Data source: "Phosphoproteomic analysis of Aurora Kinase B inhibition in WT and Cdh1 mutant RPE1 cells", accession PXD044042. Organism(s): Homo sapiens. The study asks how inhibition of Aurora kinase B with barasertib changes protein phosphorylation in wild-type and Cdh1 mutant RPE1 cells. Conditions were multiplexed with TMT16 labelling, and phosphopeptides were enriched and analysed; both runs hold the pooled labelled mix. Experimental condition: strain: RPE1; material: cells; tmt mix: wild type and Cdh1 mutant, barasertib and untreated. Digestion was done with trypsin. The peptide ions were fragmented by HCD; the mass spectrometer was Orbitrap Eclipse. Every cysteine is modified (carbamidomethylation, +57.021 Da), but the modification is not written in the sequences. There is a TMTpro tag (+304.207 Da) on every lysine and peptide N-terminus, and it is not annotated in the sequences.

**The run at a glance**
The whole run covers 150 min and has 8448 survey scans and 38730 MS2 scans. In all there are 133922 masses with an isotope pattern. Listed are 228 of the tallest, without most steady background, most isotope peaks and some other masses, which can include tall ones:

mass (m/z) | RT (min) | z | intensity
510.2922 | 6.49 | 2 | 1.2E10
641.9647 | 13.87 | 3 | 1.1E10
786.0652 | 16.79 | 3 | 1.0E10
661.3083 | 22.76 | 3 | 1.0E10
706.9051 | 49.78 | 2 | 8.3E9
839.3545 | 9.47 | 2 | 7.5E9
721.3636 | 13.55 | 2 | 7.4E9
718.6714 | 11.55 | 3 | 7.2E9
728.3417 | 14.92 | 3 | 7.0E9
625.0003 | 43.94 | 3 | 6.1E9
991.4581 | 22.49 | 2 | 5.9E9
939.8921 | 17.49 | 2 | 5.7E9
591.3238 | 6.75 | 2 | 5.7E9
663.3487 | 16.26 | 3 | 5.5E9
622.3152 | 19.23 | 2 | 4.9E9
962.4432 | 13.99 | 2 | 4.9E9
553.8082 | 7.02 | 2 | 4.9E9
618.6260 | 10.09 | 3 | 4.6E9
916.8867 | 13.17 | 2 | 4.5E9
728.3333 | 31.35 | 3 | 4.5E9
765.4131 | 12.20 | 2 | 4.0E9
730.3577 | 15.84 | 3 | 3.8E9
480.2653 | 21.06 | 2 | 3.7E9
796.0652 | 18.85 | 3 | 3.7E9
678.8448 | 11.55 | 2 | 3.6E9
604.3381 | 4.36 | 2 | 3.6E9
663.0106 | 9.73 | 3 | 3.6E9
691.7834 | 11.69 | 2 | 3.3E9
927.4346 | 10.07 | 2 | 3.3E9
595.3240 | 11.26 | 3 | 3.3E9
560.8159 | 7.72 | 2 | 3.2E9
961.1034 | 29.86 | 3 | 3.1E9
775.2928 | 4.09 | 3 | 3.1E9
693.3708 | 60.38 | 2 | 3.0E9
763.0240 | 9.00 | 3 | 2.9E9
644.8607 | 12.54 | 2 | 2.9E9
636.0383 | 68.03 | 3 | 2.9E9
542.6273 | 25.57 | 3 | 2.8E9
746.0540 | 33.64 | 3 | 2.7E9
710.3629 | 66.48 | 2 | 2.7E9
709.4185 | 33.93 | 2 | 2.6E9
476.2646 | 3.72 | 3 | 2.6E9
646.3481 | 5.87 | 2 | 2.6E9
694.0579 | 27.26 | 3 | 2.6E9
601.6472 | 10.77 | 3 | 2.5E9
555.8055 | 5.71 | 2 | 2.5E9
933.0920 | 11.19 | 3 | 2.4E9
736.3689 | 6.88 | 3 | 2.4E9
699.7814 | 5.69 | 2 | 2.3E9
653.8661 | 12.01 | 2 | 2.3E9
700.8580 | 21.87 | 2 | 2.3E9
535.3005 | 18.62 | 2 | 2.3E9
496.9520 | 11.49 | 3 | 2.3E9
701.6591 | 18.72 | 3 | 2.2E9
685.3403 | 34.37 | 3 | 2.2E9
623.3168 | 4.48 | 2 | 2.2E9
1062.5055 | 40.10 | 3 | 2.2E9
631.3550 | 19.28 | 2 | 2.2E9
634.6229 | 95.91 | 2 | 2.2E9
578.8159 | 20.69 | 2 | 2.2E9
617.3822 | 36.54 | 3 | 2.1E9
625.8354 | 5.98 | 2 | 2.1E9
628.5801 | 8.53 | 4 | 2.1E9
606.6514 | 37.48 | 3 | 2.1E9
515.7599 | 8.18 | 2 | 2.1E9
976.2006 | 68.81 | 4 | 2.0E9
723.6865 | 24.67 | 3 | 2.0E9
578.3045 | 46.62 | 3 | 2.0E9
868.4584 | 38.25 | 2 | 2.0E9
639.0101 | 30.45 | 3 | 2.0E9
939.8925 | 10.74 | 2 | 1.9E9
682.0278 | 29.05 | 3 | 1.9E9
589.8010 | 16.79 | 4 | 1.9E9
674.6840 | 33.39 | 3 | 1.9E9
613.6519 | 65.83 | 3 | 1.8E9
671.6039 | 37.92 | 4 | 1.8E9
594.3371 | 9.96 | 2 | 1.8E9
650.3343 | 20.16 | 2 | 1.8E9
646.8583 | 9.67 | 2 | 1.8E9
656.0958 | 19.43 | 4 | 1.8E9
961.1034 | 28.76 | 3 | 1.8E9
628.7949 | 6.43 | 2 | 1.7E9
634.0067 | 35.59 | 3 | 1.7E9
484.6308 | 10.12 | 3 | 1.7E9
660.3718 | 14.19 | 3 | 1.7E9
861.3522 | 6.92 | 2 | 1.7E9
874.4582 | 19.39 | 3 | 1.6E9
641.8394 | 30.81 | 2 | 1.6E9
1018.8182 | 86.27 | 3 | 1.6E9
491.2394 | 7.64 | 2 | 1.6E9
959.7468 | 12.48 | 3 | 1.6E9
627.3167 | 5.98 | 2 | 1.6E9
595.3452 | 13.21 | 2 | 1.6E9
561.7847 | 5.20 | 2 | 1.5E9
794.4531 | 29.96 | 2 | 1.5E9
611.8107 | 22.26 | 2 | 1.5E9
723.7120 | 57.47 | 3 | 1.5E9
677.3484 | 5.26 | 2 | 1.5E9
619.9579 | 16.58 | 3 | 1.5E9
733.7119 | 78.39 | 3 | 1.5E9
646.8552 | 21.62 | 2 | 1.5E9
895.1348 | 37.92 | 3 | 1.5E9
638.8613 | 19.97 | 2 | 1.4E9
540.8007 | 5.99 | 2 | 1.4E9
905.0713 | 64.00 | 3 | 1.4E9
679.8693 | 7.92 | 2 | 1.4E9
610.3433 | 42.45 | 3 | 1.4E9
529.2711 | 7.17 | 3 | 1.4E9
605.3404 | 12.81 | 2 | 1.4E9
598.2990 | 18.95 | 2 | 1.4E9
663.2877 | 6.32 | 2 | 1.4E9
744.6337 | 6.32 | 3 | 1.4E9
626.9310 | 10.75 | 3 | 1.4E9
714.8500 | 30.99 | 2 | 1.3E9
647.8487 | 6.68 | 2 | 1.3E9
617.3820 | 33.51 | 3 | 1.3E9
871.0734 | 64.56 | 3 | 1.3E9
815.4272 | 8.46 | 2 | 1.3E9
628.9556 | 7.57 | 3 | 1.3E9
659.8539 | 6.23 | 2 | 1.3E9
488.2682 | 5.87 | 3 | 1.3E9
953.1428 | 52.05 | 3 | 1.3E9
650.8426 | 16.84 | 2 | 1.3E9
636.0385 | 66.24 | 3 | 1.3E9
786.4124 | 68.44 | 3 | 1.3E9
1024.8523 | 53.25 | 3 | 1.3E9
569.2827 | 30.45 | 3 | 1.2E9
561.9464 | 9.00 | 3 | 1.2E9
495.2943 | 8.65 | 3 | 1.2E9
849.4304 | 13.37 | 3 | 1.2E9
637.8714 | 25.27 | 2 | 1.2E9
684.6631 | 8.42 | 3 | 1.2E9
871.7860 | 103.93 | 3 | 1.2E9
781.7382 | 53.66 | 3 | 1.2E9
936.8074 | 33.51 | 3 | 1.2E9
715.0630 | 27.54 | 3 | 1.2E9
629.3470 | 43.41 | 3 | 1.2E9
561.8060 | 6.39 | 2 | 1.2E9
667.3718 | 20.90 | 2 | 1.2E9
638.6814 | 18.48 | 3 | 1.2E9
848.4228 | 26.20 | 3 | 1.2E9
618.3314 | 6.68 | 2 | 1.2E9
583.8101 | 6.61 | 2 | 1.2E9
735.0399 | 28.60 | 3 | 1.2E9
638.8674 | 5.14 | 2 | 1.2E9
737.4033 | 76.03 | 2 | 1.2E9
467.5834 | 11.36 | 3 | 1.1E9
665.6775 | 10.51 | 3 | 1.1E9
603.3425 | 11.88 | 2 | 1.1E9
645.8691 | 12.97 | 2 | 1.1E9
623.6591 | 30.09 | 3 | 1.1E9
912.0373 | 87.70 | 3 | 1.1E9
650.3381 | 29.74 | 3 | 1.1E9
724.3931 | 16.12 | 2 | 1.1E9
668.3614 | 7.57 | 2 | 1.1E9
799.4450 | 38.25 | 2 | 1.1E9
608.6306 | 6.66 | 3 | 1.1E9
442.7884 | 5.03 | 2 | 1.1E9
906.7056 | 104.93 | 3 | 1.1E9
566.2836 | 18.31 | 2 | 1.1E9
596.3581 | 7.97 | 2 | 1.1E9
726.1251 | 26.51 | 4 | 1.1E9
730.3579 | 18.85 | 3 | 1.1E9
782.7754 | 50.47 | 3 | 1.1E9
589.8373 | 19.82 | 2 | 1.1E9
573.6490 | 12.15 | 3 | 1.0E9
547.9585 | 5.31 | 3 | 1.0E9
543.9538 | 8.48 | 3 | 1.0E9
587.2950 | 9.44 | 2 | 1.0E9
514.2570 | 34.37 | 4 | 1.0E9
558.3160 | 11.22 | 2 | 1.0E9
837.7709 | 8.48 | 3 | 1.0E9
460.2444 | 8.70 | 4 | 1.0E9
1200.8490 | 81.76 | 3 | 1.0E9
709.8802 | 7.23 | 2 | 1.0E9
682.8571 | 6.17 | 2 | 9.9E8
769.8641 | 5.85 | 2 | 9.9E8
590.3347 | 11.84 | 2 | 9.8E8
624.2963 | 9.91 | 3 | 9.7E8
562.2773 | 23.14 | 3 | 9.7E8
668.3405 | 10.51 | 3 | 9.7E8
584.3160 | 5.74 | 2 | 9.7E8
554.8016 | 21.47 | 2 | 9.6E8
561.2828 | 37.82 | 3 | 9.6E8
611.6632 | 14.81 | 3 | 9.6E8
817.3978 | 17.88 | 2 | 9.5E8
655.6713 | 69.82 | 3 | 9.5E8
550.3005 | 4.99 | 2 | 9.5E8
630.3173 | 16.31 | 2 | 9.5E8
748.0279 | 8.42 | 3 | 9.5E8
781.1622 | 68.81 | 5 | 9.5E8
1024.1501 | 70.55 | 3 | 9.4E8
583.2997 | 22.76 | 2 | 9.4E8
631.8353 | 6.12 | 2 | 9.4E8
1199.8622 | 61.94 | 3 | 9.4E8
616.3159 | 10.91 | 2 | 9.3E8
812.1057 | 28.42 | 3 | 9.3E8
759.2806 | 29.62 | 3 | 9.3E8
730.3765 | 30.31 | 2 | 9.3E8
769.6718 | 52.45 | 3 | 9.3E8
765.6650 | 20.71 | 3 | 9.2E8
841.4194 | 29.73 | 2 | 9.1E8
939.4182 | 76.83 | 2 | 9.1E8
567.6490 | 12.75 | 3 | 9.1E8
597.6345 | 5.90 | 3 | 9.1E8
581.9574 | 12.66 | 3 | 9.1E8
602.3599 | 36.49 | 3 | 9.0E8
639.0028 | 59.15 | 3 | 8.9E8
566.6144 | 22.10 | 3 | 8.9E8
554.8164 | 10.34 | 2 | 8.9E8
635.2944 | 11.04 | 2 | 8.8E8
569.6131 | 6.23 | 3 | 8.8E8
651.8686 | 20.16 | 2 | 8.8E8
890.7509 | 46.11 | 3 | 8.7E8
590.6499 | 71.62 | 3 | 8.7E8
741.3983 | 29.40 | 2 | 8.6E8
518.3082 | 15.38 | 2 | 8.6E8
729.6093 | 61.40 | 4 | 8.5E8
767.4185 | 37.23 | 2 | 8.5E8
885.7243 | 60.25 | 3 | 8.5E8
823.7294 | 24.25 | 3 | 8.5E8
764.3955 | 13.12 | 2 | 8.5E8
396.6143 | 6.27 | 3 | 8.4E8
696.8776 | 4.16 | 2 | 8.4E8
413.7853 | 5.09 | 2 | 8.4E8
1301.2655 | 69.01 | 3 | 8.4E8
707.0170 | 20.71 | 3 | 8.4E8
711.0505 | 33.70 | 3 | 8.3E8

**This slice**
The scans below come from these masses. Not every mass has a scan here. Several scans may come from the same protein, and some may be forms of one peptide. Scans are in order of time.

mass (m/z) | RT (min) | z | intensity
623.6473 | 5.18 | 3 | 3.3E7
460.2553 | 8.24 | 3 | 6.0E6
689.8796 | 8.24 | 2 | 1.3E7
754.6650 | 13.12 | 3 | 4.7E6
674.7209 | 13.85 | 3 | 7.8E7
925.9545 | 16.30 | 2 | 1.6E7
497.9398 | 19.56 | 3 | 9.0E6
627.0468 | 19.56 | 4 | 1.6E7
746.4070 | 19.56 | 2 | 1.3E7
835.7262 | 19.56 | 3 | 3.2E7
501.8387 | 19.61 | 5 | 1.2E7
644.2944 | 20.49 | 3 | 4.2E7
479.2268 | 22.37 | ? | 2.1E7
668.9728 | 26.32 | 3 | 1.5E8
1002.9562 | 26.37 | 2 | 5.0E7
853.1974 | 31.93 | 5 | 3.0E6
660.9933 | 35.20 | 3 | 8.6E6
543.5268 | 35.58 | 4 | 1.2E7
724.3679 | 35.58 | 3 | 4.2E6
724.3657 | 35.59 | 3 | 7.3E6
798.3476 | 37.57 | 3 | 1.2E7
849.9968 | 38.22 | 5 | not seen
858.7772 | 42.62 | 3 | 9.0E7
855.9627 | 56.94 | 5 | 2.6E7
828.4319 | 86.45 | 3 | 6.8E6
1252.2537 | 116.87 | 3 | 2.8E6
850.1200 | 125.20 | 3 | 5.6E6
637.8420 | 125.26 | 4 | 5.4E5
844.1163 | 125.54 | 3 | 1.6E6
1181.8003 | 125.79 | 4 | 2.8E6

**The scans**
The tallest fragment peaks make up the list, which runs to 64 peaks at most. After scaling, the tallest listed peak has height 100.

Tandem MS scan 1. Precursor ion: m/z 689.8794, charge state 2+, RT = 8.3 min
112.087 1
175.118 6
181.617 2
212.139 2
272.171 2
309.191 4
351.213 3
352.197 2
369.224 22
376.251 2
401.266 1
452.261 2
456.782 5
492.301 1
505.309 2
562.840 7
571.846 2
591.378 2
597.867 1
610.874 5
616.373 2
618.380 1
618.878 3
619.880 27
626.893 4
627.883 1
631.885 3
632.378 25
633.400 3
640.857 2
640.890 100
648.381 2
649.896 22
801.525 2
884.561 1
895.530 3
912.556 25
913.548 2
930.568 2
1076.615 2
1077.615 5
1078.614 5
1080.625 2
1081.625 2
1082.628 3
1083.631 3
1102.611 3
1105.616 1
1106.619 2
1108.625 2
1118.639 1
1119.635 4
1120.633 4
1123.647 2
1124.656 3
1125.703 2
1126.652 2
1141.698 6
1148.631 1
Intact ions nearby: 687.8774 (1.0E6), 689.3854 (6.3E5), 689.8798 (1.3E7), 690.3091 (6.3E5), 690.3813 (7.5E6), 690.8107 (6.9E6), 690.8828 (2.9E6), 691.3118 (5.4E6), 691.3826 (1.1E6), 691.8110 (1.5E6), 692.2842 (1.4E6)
Call: ATRPVT(ph)PPR
ID confidence: 99%
Alternative assignments: n/a
Ions assigned: 112.087 [immonium R-NH3] | 175.118 [y1] | 272.171 [y2] | 351.213 [y3-H2O] | 352.197 [y3-NH3] | 369.224 [y3] | 376.251 [b1] | 452.261 [y4-H3PO4] | 456.782 [b6-H3PO4(2+)] | 505.309 [b7-H3PO4(2+)] | 616.373 [b3-NH3] | 633.400 [b3] | 640.890 [p-H3PO4(2+)] | 648.381 [y6-H3PO4] | 912.556 [b6-H3PO4]

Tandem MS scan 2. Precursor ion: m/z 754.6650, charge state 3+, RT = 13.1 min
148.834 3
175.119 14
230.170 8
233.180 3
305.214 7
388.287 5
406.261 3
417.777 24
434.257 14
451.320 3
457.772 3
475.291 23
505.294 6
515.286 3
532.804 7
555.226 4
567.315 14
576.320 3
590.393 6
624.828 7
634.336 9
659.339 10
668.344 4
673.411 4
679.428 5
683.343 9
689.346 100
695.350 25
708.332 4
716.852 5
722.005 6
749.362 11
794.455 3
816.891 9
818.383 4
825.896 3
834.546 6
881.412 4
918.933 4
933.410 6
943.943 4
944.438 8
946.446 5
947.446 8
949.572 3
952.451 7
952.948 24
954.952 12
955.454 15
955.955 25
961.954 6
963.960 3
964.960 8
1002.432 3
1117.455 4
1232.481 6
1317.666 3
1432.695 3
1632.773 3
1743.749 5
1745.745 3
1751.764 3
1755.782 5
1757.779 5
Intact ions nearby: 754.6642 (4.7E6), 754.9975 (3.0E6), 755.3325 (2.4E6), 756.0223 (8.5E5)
Call: EAEDS(ph)DS(ph)DDNIKR
ID confidence: 99%
Alternative assignments: n/a
Ions assigned: 175.119 [y1] | 305.214 [cleaved tag] | 406.261 [a1] | 417.777 [y4(2+)] | 434.257 [b1] | 475.291 [y5(2+)] | 505.294 [b2] | 532.804 [y6(2+)] | 567.315 [y7-H3PO4(2+)] | 590.393 [y2-NH3] | 624.828 [y8-H3PO4(2+)] | 634.336 [b3] | 708.332 [y9-H3PO4(2+)] | 722.005 [p-H3PO4(3+)] | 749.362 [b4] | 818.383 [b5-H3PO4] | 834.546 [y4] | 933.410 [b6-H3PO4] | 949.572 [y5]

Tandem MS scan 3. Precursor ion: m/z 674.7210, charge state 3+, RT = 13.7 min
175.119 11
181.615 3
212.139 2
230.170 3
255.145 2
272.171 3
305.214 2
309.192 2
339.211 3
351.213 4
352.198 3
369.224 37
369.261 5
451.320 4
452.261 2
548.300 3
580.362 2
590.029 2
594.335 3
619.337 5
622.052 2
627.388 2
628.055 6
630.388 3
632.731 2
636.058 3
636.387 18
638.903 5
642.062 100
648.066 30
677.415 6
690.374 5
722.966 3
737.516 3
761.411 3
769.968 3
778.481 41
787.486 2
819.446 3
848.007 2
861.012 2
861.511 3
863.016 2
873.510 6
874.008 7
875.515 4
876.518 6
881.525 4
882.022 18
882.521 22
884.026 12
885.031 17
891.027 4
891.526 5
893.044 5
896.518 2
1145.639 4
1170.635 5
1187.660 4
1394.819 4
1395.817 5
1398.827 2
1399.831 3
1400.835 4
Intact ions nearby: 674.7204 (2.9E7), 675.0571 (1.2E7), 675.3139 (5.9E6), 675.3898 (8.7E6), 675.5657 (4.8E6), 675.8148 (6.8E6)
Relative to scan 1, the neutral mass is about 643.40 Da heavier. Shared peaks include that scan's y1, y2 and y3.
Call: KPNATRPVT(ph)PPR
ID confidence: 99%
Alternative assignments: n/a
Ions assigned: 175.119 [y1] | 255.145 [y2-NH3] | 272.171 [y2] | 305.214 [cleaved tag] | 351.213 [y3-H2O] | 352.198 [y3-NH3] | 369.224 [y3] | 369.261 [b1(2+)] | 452.261 [y4-H3PO4] | 594.335 [y11-H3PO4(2+)] | 630.388 [b6-NH3(2+)] | 638.903 [b6(2+)] | 642.062 [p-H3PO4(3+)] | 737.516 [b1] | 778.481 [b9-H3PO4(2+)] | 1187.660 [y11-H3PO4]

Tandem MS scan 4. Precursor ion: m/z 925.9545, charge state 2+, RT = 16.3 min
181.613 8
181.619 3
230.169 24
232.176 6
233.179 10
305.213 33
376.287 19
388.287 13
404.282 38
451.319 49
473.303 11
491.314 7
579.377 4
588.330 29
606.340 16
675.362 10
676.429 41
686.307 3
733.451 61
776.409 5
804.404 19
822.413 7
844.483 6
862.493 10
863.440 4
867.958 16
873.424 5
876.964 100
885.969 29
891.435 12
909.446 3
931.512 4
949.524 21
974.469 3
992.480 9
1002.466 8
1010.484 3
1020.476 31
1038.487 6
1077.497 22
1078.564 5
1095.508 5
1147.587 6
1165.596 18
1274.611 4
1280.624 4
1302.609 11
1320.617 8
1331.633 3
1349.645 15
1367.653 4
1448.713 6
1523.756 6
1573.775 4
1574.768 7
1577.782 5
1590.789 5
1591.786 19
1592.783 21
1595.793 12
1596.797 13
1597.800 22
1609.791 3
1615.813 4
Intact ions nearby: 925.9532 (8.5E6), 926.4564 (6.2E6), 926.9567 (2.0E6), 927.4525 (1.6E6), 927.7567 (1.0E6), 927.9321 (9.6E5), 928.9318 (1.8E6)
Call: VSDS(ph)ESEGPQK
ID confidence: 75%
Alternative assignments: VS(ph)DSESEGPQK, 25%
Ions assigned under the best match: 305.213 [cleaved tag] | 376.287 [a1] | 404.282 [b1] | 451.319 [y1] | 473.303 [b2-H2O] | 491.314 [b2] | 579.377 [y2] | 588.330 [b3-H2O] | 606.340 [b3] | 675.362 [b4-H3PO4] | 676.429 [y3] | 733.451 [y4] | 804.404 [b5-H3PO4] | 844.483 [y5-H2O] | 862.493 [y5] | 876.964 [p-H3PO4(2+)] | 891.435 [b6-H3PO4] | 931.512 [y6-H2O] | 949.524 [y6] | 1020.476 [b7-H3PO4] | 1077.497 [b8-H3PO4] | 1078.564 [y7] | 1147.587 [y8-H3PO4] | 1302.609 [b10-H3PO4] | 1349.645 [y10-H3PO4]

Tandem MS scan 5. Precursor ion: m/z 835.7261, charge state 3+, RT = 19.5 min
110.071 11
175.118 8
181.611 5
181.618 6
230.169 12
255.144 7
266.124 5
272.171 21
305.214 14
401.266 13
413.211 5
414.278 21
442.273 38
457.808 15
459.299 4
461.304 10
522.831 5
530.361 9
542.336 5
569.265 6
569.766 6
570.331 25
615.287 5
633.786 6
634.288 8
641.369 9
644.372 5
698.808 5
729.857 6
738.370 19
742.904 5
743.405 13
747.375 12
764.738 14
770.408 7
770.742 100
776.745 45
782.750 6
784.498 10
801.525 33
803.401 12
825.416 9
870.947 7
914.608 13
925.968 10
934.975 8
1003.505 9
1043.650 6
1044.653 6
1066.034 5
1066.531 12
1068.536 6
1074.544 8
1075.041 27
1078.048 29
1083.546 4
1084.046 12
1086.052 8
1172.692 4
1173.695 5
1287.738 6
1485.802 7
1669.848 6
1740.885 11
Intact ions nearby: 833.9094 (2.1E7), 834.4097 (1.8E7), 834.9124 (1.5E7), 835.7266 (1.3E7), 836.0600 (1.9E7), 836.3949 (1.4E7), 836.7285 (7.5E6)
Call: HQAS(ph)DS(ph)ENEELPKPR
ID confidence: 99%
Alternative assignments: n/a
Ions assigned: 110.071 [immonium H] | 175.118 [y1] | 255.144 [y2-NH3] | 272.171 [y2] | 305.214 [cleaved tag] | 401.266 [y4(2+)] | 413.211 [b5-H3PO4(2+)] | 414.278 [a1] | 442.273 [b1] | 457.808 [y5(2+)] | 542.336 [a2] | 570.331 [b2] | 641.369 [b3] | 742.904 [y10-H3PO4(2+)] | 784.498 [y4-NH3] | 801.525 [y4] | 825.416 [b5-H3PO4] | 914.608 [y5] | 1043.650 [y6] | 1044.653 [y6+i] | 1172.692 [y7] | 1173.695 [y7+i]

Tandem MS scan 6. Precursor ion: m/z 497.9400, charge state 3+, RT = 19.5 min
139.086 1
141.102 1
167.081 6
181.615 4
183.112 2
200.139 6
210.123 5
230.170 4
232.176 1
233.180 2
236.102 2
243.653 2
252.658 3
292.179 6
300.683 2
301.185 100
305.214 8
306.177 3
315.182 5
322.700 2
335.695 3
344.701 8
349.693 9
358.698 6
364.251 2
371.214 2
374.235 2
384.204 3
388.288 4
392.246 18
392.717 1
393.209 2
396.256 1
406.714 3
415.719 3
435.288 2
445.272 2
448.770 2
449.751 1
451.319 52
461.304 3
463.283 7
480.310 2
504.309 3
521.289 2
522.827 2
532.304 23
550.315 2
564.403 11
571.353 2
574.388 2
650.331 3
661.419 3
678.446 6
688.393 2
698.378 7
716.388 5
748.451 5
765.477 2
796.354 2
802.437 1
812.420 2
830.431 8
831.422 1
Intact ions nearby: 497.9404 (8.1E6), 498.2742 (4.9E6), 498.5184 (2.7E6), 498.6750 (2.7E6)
Call: SAS(ph)PSNIK
ID confidence: 99%
Alternative assignments: n/a
Ions assigned: 305.214 [cleaved tag] | 364.251 [a1] | 374.235 [y4-H2O(2+)] | 392.246 [b1] | 435.288 [a2] | 445.272 [b2-H2O] | 451.319 [y1] | 463.283 [b2] | 532.304 [b3-H3PO4] | 564.403 [y2] | 661.419 [y3-NH3] | 678.446 [y3] | 716.388 [b5-H3PO4] | 748.451 [y4-NH3] | 765.477 [y4] | 796.354 [b5-H2O] | 830.431 [b6-H3PO4]

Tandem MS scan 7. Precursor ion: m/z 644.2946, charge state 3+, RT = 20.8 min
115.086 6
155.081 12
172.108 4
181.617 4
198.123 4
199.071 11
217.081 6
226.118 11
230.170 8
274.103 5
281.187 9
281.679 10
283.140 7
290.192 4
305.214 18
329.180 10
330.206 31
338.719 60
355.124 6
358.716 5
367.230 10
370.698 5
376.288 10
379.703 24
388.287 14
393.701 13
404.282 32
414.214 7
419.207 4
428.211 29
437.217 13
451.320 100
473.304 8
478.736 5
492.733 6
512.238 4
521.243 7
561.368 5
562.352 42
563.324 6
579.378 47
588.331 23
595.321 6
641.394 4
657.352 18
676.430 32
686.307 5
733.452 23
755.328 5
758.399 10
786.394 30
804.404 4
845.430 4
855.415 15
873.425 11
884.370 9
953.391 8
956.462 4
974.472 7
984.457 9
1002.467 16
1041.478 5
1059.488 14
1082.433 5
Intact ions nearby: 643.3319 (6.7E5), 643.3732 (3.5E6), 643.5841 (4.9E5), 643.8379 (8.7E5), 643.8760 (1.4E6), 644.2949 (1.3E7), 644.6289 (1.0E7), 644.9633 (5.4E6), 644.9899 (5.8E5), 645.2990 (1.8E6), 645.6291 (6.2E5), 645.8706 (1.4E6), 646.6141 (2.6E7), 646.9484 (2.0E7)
Call: VS(ph)DS(ph)ESEGPQK
ID confidence: 55%
Alternative assignments: VS(ph)DSES(ph)EGPQK, 45%
Ions assigned under the best match: 155.081 [GP internal] | 198.123 [PQ-CO internal] | 199.071 [ES-H2O internal] | 217.081 [ES internal] | 226.118 [PQ internal] | 274.103 [SEG internal] | 281.679 [y2-NH3(2+)] | 283.140 [GPQ internal] | 290.192 [y2(2+)] | 305.214 [cleaved tag] | 330.206 [y3-NH3(2+)] | 338.719 [y3(2+)] | 358.716 [y4-NH3(2+)] | 367.230 [y4(2+)] | 376.288 [a1] | 404.282 [b1] | 451.320 [y1] | 473.304 [b2-H3PO4] | 561.368 [y2-H2O] | 562.352 [y2-NH3] | 579.378 [y2] | 588.331 [b3-H3PO4] | 676.430 [y3] | 686.307 [b3] | 733.452 [y4] | 755.328 [b4-H3PO4] | 884.370 [b5-H3PO4]

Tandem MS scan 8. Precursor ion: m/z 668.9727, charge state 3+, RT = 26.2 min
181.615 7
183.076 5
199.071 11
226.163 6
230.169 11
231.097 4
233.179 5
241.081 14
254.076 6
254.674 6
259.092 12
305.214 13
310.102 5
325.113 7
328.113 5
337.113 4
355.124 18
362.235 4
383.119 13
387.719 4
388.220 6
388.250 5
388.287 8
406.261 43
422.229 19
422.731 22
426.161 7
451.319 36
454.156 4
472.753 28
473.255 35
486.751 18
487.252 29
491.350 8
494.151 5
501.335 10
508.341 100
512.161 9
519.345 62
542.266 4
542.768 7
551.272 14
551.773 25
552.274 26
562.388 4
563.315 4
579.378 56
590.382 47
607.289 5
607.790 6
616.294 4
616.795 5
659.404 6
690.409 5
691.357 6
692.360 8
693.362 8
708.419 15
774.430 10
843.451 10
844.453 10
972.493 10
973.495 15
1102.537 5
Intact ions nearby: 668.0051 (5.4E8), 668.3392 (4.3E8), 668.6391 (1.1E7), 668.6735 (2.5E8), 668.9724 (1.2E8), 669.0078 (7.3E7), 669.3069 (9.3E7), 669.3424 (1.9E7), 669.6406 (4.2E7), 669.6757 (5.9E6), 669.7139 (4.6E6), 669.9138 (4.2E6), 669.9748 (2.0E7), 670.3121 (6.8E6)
Call: TIAS(ph)DS(ph)EEEAGK
ID confidence: 99%
Alternative assignments: n/a
Ions assigned: 226.163 [y1(2+)] | 231.097 [EE-CO internal] | 241.081 [EE-H2O internal] | 254.674 [y2(2+)] | 259.092 [EE internal] | 305.214 [cleaved tag] | 406.261 [b1] | 451.319 [y1] | 491.350 [a2] | 501.335 [b2-H2O] | 508.341 [y2] | 519.345 [b2] | 562.388 [a3] | 579.378 [y3] | 590.382 [b3] | 659.404 [b4-H3PO4] | 690.409 [y4-H2O] | 708.419 [y4] | 774.430 [b5-H3PO4]

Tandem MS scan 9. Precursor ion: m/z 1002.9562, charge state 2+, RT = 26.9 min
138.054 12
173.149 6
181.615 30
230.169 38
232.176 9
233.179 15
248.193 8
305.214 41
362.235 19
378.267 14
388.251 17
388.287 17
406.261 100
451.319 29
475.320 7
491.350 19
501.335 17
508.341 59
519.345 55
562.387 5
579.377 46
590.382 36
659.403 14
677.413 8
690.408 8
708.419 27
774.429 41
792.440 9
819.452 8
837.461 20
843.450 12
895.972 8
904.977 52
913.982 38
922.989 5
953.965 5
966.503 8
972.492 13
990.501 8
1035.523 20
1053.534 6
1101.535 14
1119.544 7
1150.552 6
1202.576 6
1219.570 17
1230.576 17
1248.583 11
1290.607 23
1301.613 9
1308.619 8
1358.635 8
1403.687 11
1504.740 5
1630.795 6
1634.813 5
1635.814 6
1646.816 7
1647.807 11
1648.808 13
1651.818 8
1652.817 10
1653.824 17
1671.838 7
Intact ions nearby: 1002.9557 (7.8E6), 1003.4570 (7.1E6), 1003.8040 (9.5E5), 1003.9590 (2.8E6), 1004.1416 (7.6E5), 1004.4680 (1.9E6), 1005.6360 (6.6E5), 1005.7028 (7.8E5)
The same neutral mass as scan 8, in a different charge state. Recurring here: scan 8's b1, b2, b3, y1, y2, y3 and y4.
Call: TIAS(ph)DS(ph)EEEAGK
ID confidence: 99%
Alternative assignments: n/a
Ions assigned: 305.214 [cleaved tag] | 378.267 [a1] | 406.261 [b1] | 451.319 [y1] | 491.350 [a2] | 501.335 [b2-H2O] | 508.341 [y2] | 519.345 [b2] | 562.387 [a3] | 579.377 [y3] | 590.382 [b3] | 659.403 [b4-H3PO4] | 690.408 [y4-H2O] | 708.419 [y4] | 774.429 [b5-H3PO4] | 819.452 [y5-H2O] | 837.461 [y5] | 953.965 [p-H3PO4(2+)] | 966.503 [y6] | 1035.523 [y7-H3PO4] | 1150.552 [y8-H3PO4]

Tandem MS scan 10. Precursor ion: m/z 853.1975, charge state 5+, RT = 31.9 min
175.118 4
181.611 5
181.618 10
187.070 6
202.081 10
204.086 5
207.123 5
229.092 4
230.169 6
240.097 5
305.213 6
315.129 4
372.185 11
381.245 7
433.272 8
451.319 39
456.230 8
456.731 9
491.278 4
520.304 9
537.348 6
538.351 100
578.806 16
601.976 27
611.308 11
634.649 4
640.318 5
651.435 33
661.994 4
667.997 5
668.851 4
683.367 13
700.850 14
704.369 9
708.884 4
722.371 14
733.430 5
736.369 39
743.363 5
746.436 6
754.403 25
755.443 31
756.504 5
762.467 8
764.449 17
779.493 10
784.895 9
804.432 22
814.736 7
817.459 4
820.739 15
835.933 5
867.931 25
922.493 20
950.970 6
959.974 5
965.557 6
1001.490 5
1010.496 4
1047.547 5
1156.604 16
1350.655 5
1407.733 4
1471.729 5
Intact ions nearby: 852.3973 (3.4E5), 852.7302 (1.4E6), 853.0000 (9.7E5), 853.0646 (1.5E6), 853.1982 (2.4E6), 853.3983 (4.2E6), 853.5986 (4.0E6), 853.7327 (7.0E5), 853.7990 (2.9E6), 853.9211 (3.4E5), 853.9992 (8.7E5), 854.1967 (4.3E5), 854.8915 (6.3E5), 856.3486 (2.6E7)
Call: QSYAPAPHPM(ox)APPS(ph)PSTNSSSNNSSNNSSGEQLSK
ID confidence: 95%
Alternative assignments: n/a
Ions assigned: 187.070 [GE internal] | 202.081 [NS internal] | 229.092 [NN internal] | 305.213 [cleaved tag] | 315.129 [GEQ internal] | 381.245 [y4-H2O(2+)] | 433.272 [b1] | 451.319 [y1] | 520.304 [b2] | 538.351 [y2] | 578.806 [b8(2+)] | 651.435 [y3] | 683.367 [b3] | 700.850 [b10(2+)] | 736.369 [b11(2+)] | 754.403 [b4] | 762.467 [y4-NH3] | 779.493 [y4] | 784.895 [b12(2+)] | 867.931 [b14-H3PO4(2+)] | 922.493 [b6] | 959.974 [b16-H3PO4(2+)] | 965.557 [y6] | 1010.496 [b17-H3PO4(2+)] | 1156.604 [b8] | 1407.733 [b11-CH4SO] | 1471.729 [b11]

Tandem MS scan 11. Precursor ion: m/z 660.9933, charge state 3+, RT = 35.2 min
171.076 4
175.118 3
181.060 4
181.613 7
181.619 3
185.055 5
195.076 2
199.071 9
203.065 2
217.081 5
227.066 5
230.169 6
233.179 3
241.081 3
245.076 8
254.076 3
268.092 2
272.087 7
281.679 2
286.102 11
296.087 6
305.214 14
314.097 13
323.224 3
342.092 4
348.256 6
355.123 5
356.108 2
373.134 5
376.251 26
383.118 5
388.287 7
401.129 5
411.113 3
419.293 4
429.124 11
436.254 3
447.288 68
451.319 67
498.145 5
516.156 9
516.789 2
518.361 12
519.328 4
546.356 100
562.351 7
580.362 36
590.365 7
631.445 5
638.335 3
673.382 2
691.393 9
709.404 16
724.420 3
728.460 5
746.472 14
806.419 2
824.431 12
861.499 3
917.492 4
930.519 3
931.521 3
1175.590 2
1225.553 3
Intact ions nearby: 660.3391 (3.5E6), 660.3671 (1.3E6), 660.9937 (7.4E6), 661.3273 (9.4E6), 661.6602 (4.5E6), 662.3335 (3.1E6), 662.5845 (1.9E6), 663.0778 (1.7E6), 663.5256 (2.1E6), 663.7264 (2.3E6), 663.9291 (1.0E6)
Call: AAVLSDS(ph)EDEEK
ID confidence: 99%
Alternative assignments: n/a
Ions assigned: 185.055 [SD-H2O internal] | 203.065 [SD internal] | 217.081 [ED-CO internal] | 227.066 [ED-H2O internal] | 245.076 [ED internal] | 281.679 [y2-H2O(2+)] | 305.214 [cleaved tag] | 348.256 [a1] | 376.251 [b1] | 419.293 [a2] | 447.288 [b2] | 451.319 [y1] | 518.361 [a3] | 546.356 [b3] | 562.351 [y2-H2O] | 580.362 [y2] | 691.393 [y3-H2O] | 709.404 [y3] | 728.460 [b5-H2O] | 746.472 [b5] | 806.419 [y4-H2O] | 824.431 [y4] | 861.499 [b6] | 930.519 [b7-H3PO4]

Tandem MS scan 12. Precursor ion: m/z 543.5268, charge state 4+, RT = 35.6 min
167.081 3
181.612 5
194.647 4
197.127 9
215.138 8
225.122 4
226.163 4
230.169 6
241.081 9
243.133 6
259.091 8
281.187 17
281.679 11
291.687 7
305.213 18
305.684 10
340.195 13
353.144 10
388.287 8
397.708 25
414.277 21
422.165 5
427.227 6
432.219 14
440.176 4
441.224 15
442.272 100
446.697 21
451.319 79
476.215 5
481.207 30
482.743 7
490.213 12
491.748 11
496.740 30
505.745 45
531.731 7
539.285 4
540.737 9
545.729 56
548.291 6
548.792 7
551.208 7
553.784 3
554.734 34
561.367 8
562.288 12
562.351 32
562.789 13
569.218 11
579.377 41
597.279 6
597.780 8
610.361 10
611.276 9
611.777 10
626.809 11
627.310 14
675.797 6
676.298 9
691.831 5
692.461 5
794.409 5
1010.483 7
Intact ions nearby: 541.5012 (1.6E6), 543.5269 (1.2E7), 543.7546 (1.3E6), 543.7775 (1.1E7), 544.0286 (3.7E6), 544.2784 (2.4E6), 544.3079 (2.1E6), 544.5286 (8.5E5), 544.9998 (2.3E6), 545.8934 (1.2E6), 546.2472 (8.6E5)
Call: HPAS(ph)DSEIEELQK
ID confidence: 99%
Alternative assignments: n/a
Ions assigned: 215.138 [EI-CO internal] | 225.122 [EI-H2O internal] | 226.163 [y1(2+)] | 241.081 [EE-H2O internal] | 243.133 [EI internal] | 259.091 [EE internal] | 281.679 [y2-NH3(2+)] | 305.213 [cleaved tag] | 305.684 [b3(2+)] | 340.195 [b4-H3PO4(2+)] | 397.708 [b5-H3PO4(2+)] | 414.277 [a1] | 441.224 [b6-H3PO4(2+)] | 442.272 [b1] | 446.697 [b5(2+)] | 451.319 [y1] | 481.207 [b6-H2O(2+)] | 490.213 [b6(2+)] | 505.745 [b7-H3PO4(2+)] | 545.729 [b7-H2O(2+)] | 554.734 [b7(2+)] | 561.367 [y2-H2O] | 562.288 [b8-H3PO4(2+)] | 562.351 [y2-NH3] | 562.789 [b8-H3PO4(2+)+i] | 579.377 [y2] | 610.361 [b3] | 611.276 [b8(2+)] | 611.777 [b8(2+)+i] | 626.809 [b9-H3PO4(2+)] | 627.310 [b9-H3PO4(2+)+i] | 675.797 [b9(2+)] | 676.298 [b9(2+)+i] | 692.461 [y3] | 794.409 [b5-H3PO4] | 1010.483 [b7-H3PO4]

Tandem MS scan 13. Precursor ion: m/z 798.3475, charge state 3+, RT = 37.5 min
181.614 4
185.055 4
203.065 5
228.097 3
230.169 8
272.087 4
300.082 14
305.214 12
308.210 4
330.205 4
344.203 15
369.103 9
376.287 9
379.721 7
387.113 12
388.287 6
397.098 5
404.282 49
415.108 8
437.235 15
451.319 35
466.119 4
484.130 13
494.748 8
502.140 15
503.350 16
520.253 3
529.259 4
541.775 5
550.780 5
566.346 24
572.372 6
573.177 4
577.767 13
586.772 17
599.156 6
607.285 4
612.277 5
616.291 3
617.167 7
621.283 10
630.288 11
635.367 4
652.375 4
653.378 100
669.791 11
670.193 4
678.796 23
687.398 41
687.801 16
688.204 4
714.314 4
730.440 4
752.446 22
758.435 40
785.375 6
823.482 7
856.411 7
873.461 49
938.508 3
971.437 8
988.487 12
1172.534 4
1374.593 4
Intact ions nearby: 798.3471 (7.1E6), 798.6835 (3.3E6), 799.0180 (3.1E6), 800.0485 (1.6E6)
Call: VVS(ph)DADDSDS(ph)DAVSDK
ID confidence: 55%
Alternative assignments: VVS(ph)DADDS(ph)DSDAVSDK, 40%
Ions assigned under the best match: 185.055 [DS-H2O internal] | 203.065 [DS internal] | 305.214 [cleaved tag] | 376.287 [a1] | 404.282 [b1] | 451.319 [y1] | 503.350 [b2] | 566.346 [y2] | 572.372 [b3-H3PO4] | 635.367 [y3-H2O] | 653.378 [y3] | 687.398 [b4-H3PO4] | 752.446 [y4] | 758.435 [b5-H3PO4] | 785.375 [b4] | 823.482 [y5] | 856.411 [b5] | 873.461 [b6-H3PO4] | 938.508 [y6] | 971.437 [b6] | 988.487 [b7-H3PO4]

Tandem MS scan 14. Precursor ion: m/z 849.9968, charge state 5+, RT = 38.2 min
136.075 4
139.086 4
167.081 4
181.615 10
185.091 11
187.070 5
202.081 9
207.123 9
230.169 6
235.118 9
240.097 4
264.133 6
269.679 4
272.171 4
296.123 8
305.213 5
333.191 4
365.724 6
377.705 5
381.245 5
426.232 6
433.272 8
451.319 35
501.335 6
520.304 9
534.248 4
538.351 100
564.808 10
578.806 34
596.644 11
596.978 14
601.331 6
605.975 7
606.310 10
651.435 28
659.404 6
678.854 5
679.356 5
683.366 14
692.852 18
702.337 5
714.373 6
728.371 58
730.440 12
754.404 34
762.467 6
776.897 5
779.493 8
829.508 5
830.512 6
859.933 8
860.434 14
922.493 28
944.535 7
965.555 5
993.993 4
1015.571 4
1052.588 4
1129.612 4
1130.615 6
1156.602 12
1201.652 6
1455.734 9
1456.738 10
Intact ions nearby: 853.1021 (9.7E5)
Relative to scan 10, the neutral mass is about 16.00 Da lighter. The peaks in common include that scan's b6, b8, b8(2+), y1, y2, y3, y4 and y6. Moved by the same mass, divided by the ion's charge: that scan's b10(2+) to 692.852, b11 to 1455.734, b11(2+) to 728.371, b12(2+) to 776.897.
Call: QSYAPAPHPMAPPS(ph)PSTNSSSNNSSNNSSGEQLSK
ID confidence: 70%
Alternative assignments: n/a
Ions assigned: 136.075 [immonium Y] | 167.081 [PS-H2O internal] | 185.091 [PS internal] | 187.070 [GE internal] | 202.081 [NS internal] | 207.123 [PH-CO internal] | 235.118 [PH internal] | 269.679 [y2(2+)] | 305.213 [cleaved tag] | 381.245 [y4-H2O(2+)] | 433.272 [b1] | 451.319 [y1] | 520.304 [b2] | 534.248 [PHPMA internal] | 538.351 [y2] | 578.806 [b8(2+)] | 651.435 [y3] | 683.366 [b3] | 692.852 [b10(2+)] | 728.371 [b11(2+)] | 754.404 [b4] | 762.467 [y4-NH3] | 776.897 [b12(2+)] | 779.493 [y4] | 859.933 [b14-H3PO4(2+)] | 860.434 [b14-H3PO4(2+)+i] | 922.493 [b6] | 965.555 [y6] | 1052.588 [y7] | 1156.602 [b8] | 1455.734 [b11] | 1456.738 [b11+i]

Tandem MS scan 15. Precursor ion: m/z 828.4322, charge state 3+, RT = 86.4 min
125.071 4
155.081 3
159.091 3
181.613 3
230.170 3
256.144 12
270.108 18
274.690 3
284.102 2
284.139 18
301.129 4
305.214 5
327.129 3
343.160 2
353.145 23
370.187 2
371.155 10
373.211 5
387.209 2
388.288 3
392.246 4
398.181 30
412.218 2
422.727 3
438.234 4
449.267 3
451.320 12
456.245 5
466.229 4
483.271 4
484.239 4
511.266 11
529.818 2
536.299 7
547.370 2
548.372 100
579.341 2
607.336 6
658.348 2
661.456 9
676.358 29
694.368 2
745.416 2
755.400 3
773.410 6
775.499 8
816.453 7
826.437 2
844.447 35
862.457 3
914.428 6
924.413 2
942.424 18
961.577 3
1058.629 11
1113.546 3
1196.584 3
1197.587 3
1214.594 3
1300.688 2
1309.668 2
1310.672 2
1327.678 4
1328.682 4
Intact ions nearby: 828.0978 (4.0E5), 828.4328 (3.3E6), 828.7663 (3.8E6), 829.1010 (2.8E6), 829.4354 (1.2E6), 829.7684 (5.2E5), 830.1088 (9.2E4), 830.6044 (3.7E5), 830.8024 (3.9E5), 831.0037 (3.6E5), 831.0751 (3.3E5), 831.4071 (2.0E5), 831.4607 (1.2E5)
Call: SGSAS(ph)PAPGDTLPWNLPK
ID confidence: 99%
Alternative assignments: n/a
Ions assigned: 155.081 [PG internal] | 159.091 [immonium W] | 256.144 [PW-CO internal] | 270.108 [PGD internal] | 274.690 [y2(2+)] | 284.139 [PW internal] | 301.129 [WN internal] | 305.214 [cleaved tag] | 371.155 [PGDT internal] | 392.246 [b1] | 398.181 [PWN internal] | 449.267 [b2] | 451.320 [y1] | 484.239 [PGDTL internal] | 511.266 [LPWN internal] | 529.818 [y6(2+)] | 536.299 [b3] | 548.372 [y2] | 579.341 [a4] | 607.336 [b4] | 661.456 [y3] | 676.358 [b5-H3PO4] | 773.410 [b6-H3PO4] | 775.499 [y4] | 844.447 [b7-H3PO4] | 914.428 [a7] | 924.413 [b7-H2O] | 942.424 [b7] | 961.577 [y5] | 1058.629 [y6] | 1113.546 [b10-H3PO4] | 1214.594 [b11-H3PO4] | 1327.678 [b12-H3PO4] | 1328.682 [b12-H3PO4+i]

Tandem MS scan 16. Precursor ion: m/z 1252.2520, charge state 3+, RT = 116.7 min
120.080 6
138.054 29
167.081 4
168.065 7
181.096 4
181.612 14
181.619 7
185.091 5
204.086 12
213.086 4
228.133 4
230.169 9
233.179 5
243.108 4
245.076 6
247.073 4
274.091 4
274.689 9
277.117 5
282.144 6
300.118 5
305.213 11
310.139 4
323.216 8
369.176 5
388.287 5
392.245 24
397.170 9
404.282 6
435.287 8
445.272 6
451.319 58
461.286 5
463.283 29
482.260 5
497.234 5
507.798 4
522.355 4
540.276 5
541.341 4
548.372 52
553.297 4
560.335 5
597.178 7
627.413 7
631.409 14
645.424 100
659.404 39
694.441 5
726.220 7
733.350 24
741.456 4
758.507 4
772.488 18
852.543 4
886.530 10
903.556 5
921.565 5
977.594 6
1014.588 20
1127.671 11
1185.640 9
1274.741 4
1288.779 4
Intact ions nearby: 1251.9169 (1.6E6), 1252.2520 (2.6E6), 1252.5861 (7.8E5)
Call: SAPVLNQIFEEGES(ph)DDEFDMDENLPPK with an M+1 precursor
ID confidence: 98%
Alternative assignments: n/a
Ions assigned: 120.080 [immonium F] | 228.133 [LN internal] | 243.108 [NQ internal] | 245.076 [DE internal] | 247.073 [DM internal] | 274.689 [y2(2+)] | 277.117 [FE internal] | 305.213 [cleaved tag] | 323.216 [y3(2+)] | 392.245 [b1] | 435.287 [a2] | 445.272 [b2-H2O] | 451.319 [y1] | 463.283 [b2] | 548.372 [y2] | 560.335 [b3] | 627.413 [y3-H2O] | 631.409 [a4] | 645.424 [y3] | 659.404 [b4] | 758.507 [y4] | 772.488 [b5] | 886.530 [b6] | 1014.588 [b7] | 1127.671 [b8] | 1274.741 [b9]

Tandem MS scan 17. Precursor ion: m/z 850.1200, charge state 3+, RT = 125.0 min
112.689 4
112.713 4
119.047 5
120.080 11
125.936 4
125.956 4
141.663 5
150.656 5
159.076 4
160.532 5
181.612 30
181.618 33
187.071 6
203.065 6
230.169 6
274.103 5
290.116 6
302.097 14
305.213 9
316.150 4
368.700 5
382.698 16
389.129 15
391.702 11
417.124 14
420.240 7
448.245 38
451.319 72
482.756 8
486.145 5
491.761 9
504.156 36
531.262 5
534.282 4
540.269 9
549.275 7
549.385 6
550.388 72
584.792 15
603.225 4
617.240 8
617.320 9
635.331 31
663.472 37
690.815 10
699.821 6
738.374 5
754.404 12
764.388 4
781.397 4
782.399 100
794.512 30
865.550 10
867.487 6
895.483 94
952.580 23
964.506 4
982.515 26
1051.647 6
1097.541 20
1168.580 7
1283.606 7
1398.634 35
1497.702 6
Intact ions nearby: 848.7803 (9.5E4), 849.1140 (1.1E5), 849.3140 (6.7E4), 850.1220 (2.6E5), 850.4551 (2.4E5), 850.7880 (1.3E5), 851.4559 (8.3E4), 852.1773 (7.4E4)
Call: DGGTFISDADDVVSAMIVK
ID confidence: 99%
Alternative assignments: n/a
Ions assigned: 120.080 [immonium F] | 159.076 [GT internal] | 187.071 [DA internal] | 203.065 [SD internal] | 274.103 [SDA internal] | 290.116 [SAM internal] | 302.097 [DAD internal] | 305.213 [cleaved tag] | 316.150 [ISD internal] | 389.129 [SDAD internal] | 417.124 [DADD internal] | 420.240 [b1] | 451.319 [y1] | 534.282 [b3] | 550.388 [y2] | 617.320 [b4-H2O] | 635.331 [b4] | 663.472 [y3] | 754.404 [a5] | 764.388 [b5-H2O] | 782.399 [b5] | 794.512 [y4] | 865.550 [y5] | 867.487 [a6] | 895.483 [b6] | 952.580 [y6] | 964.506 [b7-H2O] | 982.515 [b7] | 1051.647 [y7] | 1097.541 [b8] | 1168.580 [b9] | 1283.606 [b10] | 1398.634 [b11] | 1497.702 [b12]

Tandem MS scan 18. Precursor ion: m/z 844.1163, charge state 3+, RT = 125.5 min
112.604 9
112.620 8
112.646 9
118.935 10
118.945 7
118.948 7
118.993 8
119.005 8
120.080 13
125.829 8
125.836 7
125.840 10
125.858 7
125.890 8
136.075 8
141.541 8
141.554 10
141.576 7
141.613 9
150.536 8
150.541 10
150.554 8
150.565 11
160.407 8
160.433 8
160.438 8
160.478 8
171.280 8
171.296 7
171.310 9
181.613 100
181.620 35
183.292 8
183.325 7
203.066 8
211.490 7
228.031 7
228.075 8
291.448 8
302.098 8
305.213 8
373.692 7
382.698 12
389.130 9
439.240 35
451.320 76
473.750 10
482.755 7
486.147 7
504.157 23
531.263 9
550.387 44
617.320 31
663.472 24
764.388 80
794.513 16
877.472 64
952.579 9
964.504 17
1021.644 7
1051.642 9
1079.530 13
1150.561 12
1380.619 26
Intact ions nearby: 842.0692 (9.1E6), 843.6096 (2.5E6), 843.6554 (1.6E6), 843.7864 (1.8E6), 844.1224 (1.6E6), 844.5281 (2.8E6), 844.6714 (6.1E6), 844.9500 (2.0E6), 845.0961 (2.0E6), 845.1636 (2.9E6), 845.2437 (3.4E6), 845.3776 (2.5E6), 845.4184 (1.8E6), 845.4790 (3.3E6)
Relative to scan 17, this peptide measures about 18.01 Da lighter. Shared peaks include scan 17's y1, y2, y3, y4, y6 and y7. Moved by the same mass: scan 17's b4 to 617.320, b5 to 764.388, b6 to 877.472, b7 to 964.504, b8 to 1079.530.
Call: DGGT(-h2o)FISDADDVVSAMIVK
ID confidence: 70%
Alternative assignments: D(-h2o)GGTFISDADDVVSAMIVK, 15%
Ions assigned under the best match: 120.080 [immonium F] | 203.066 [SD internal] | 302.098 [DAD internal] | 305.213 [cleaved tag] | 389.130 [SDAD internal] | 451.320 [y1] | 550.387 [y2] | 617.320 [b4] | 663.472 [y3] | 764.388 [b5] | 794.513 [y4] | 877.472 [b6] | 952.579 [y6] | 964.504 [b7] | 1051.642 [y7] | 1079.530 [b8] | 1150.561 [b9] | 1380.619 [b11]

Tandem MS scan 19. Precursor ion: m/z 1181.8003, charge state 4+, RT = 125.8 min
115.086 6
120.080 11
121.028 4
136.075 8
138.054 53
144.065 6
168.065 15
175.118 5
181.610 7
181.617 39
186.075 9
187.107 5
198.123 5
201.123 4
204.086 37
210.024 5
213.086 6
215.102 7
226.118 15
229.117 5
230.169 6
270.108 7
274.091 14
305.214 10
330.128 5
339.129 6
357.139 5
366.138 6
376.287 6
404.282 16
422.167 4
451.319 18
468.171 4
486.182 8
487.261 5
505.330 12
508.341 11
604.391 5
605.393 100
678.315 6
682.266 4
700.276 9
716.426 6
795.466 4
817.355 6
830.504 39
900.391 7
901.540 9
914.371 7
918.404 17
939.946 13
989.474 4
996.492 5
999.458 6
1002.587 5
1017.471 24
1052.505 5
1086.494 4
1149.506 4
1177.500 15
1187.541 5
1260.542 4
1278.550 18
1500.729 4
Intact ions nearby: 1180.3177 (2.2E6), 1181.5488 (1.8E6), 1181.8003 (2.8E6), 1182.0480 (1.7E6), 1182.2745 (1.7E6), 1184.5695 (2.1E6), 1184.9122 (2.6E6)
Call: not identified

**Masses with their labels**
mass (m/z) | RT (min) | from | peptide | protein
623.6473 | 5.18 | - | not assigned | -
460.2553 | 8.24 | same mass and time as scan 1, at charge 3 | ATRPVT(ph)PPR | PPP1CC
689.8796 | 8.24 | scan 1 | ATRPVT(ph)PPR | PPP1CC
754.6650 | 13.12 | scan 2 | EAEDS(ph)DS(ph)DDNIKR | IWS1
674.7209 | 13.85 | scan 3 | KPNATRPVT(ph)PPR | PPP1CC
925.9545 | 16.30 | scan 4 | VSDS(ph)ESEGPQK (site uncertain) | IWS1
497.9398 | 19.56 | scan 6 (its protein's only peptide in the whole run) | SAS(ph)PSNIK | SNRK (rests on one peptide)
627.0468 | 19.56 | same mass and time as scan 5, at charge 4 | HQAS(ph)DS(ph)ENEELPKPR | IWS1
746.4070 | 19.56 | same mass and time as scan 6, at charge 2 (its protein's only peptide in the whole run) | SAS(ph)PSNIK | SNRK (rests on one peptide)
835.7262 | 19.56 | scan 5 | HQAS(ph)DS(ph)ENEELPKPR | IWS1
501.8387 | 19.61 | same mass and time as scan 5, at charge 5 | HQAS(ph)DS(ph)ENEELPKPR | IWS1
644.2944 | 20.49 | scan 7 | VS(ph)DS(ph)ESEGPQK (site uncertain) | IWS1
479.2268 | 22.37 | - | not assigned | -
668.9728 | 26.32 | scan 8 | TIAS(ph)DS(ph)EEEAGK | IWS1
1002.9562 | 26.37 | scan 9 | TIAS(ph)DS(ph)EEEAGK | IWS1
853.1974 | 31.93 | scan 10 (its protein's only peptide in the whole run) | QSYAPAPHPM(ox)APPS(ph)PSTNSSSNNSSNNSSGEQLSK | RBMS3 (rests on one peptide)
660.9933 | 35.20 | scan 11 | AAVLSDS(ph)EDEEK | IWS1
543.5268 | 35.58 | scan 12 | HPAS(ph)DSEIEELQK | IWS1
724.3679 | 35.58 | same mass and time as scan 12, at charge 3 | HPAS(ph)DSEIEELQK | IWS1
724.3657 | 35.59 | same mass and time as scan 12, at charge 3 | HPAS(ph)DSEIEELQK | IWS1
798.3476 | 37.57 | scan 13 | VVS(ph)DADDSDS(ph)DAVSDK (site uncertain) | IWS1
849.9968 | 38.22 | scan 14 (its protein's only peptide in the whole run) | QSYAPAPHPMAPPS(ph)PSTNSSSNNSSNNSSGEQLSK (uncertain) | RBMS3, if the peptide is right (rests on one peptide)
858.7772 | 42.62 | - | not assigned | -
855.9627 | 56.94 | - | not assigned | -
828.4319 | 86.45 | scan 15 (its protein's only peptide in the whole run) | SGSAS(ph)PAPGDTLPWNLPK | DST (rests on one peptide)
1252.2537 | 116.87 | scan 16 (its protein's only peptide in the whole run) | SAPVLNQIFEEGES(ph)DDEFDMDENLPPK with an M+1 precursor | SNRK (rests on one peptide)
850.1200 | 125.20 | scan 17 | DGGTFISDADDVVSAMIVK | IWS1
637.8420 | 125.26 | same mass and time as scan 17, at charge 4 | DGGTFISDADDVVSAMIVK | IWS1
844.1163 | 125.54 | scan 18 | DGGT(-h2o)FISDADDVVSAMIVK (site uncertain) | IWS1
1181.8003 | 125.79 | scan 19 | not assigned | -

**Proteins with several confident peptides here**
- Scans 1 and 3: 2 peptides of Serine/threonine-protein phosphatase PP1-gamma catalytic subunit (PPP1CC, P36873). These scans cover residues 303-314 of its 323 residues.
- Scans 2, 4, 5, 7, 8, 9, 11, 12, 13, 17 and 18: 8 peptides of Protein IWS1 homolog (IWS1, Q96ST2). These scans cover residues 154-166, 232-246, 299-309, 394-405, 413-428, 435-446, 507-519 and 548-566 of its 819 residues.
- Scans 6 and 16: 2 peptides of SNF-related serine/threonine-protein kinase (SNRK, Q9NRH2). These scans cover residues 349-356 and 482-508 of its 765 residues.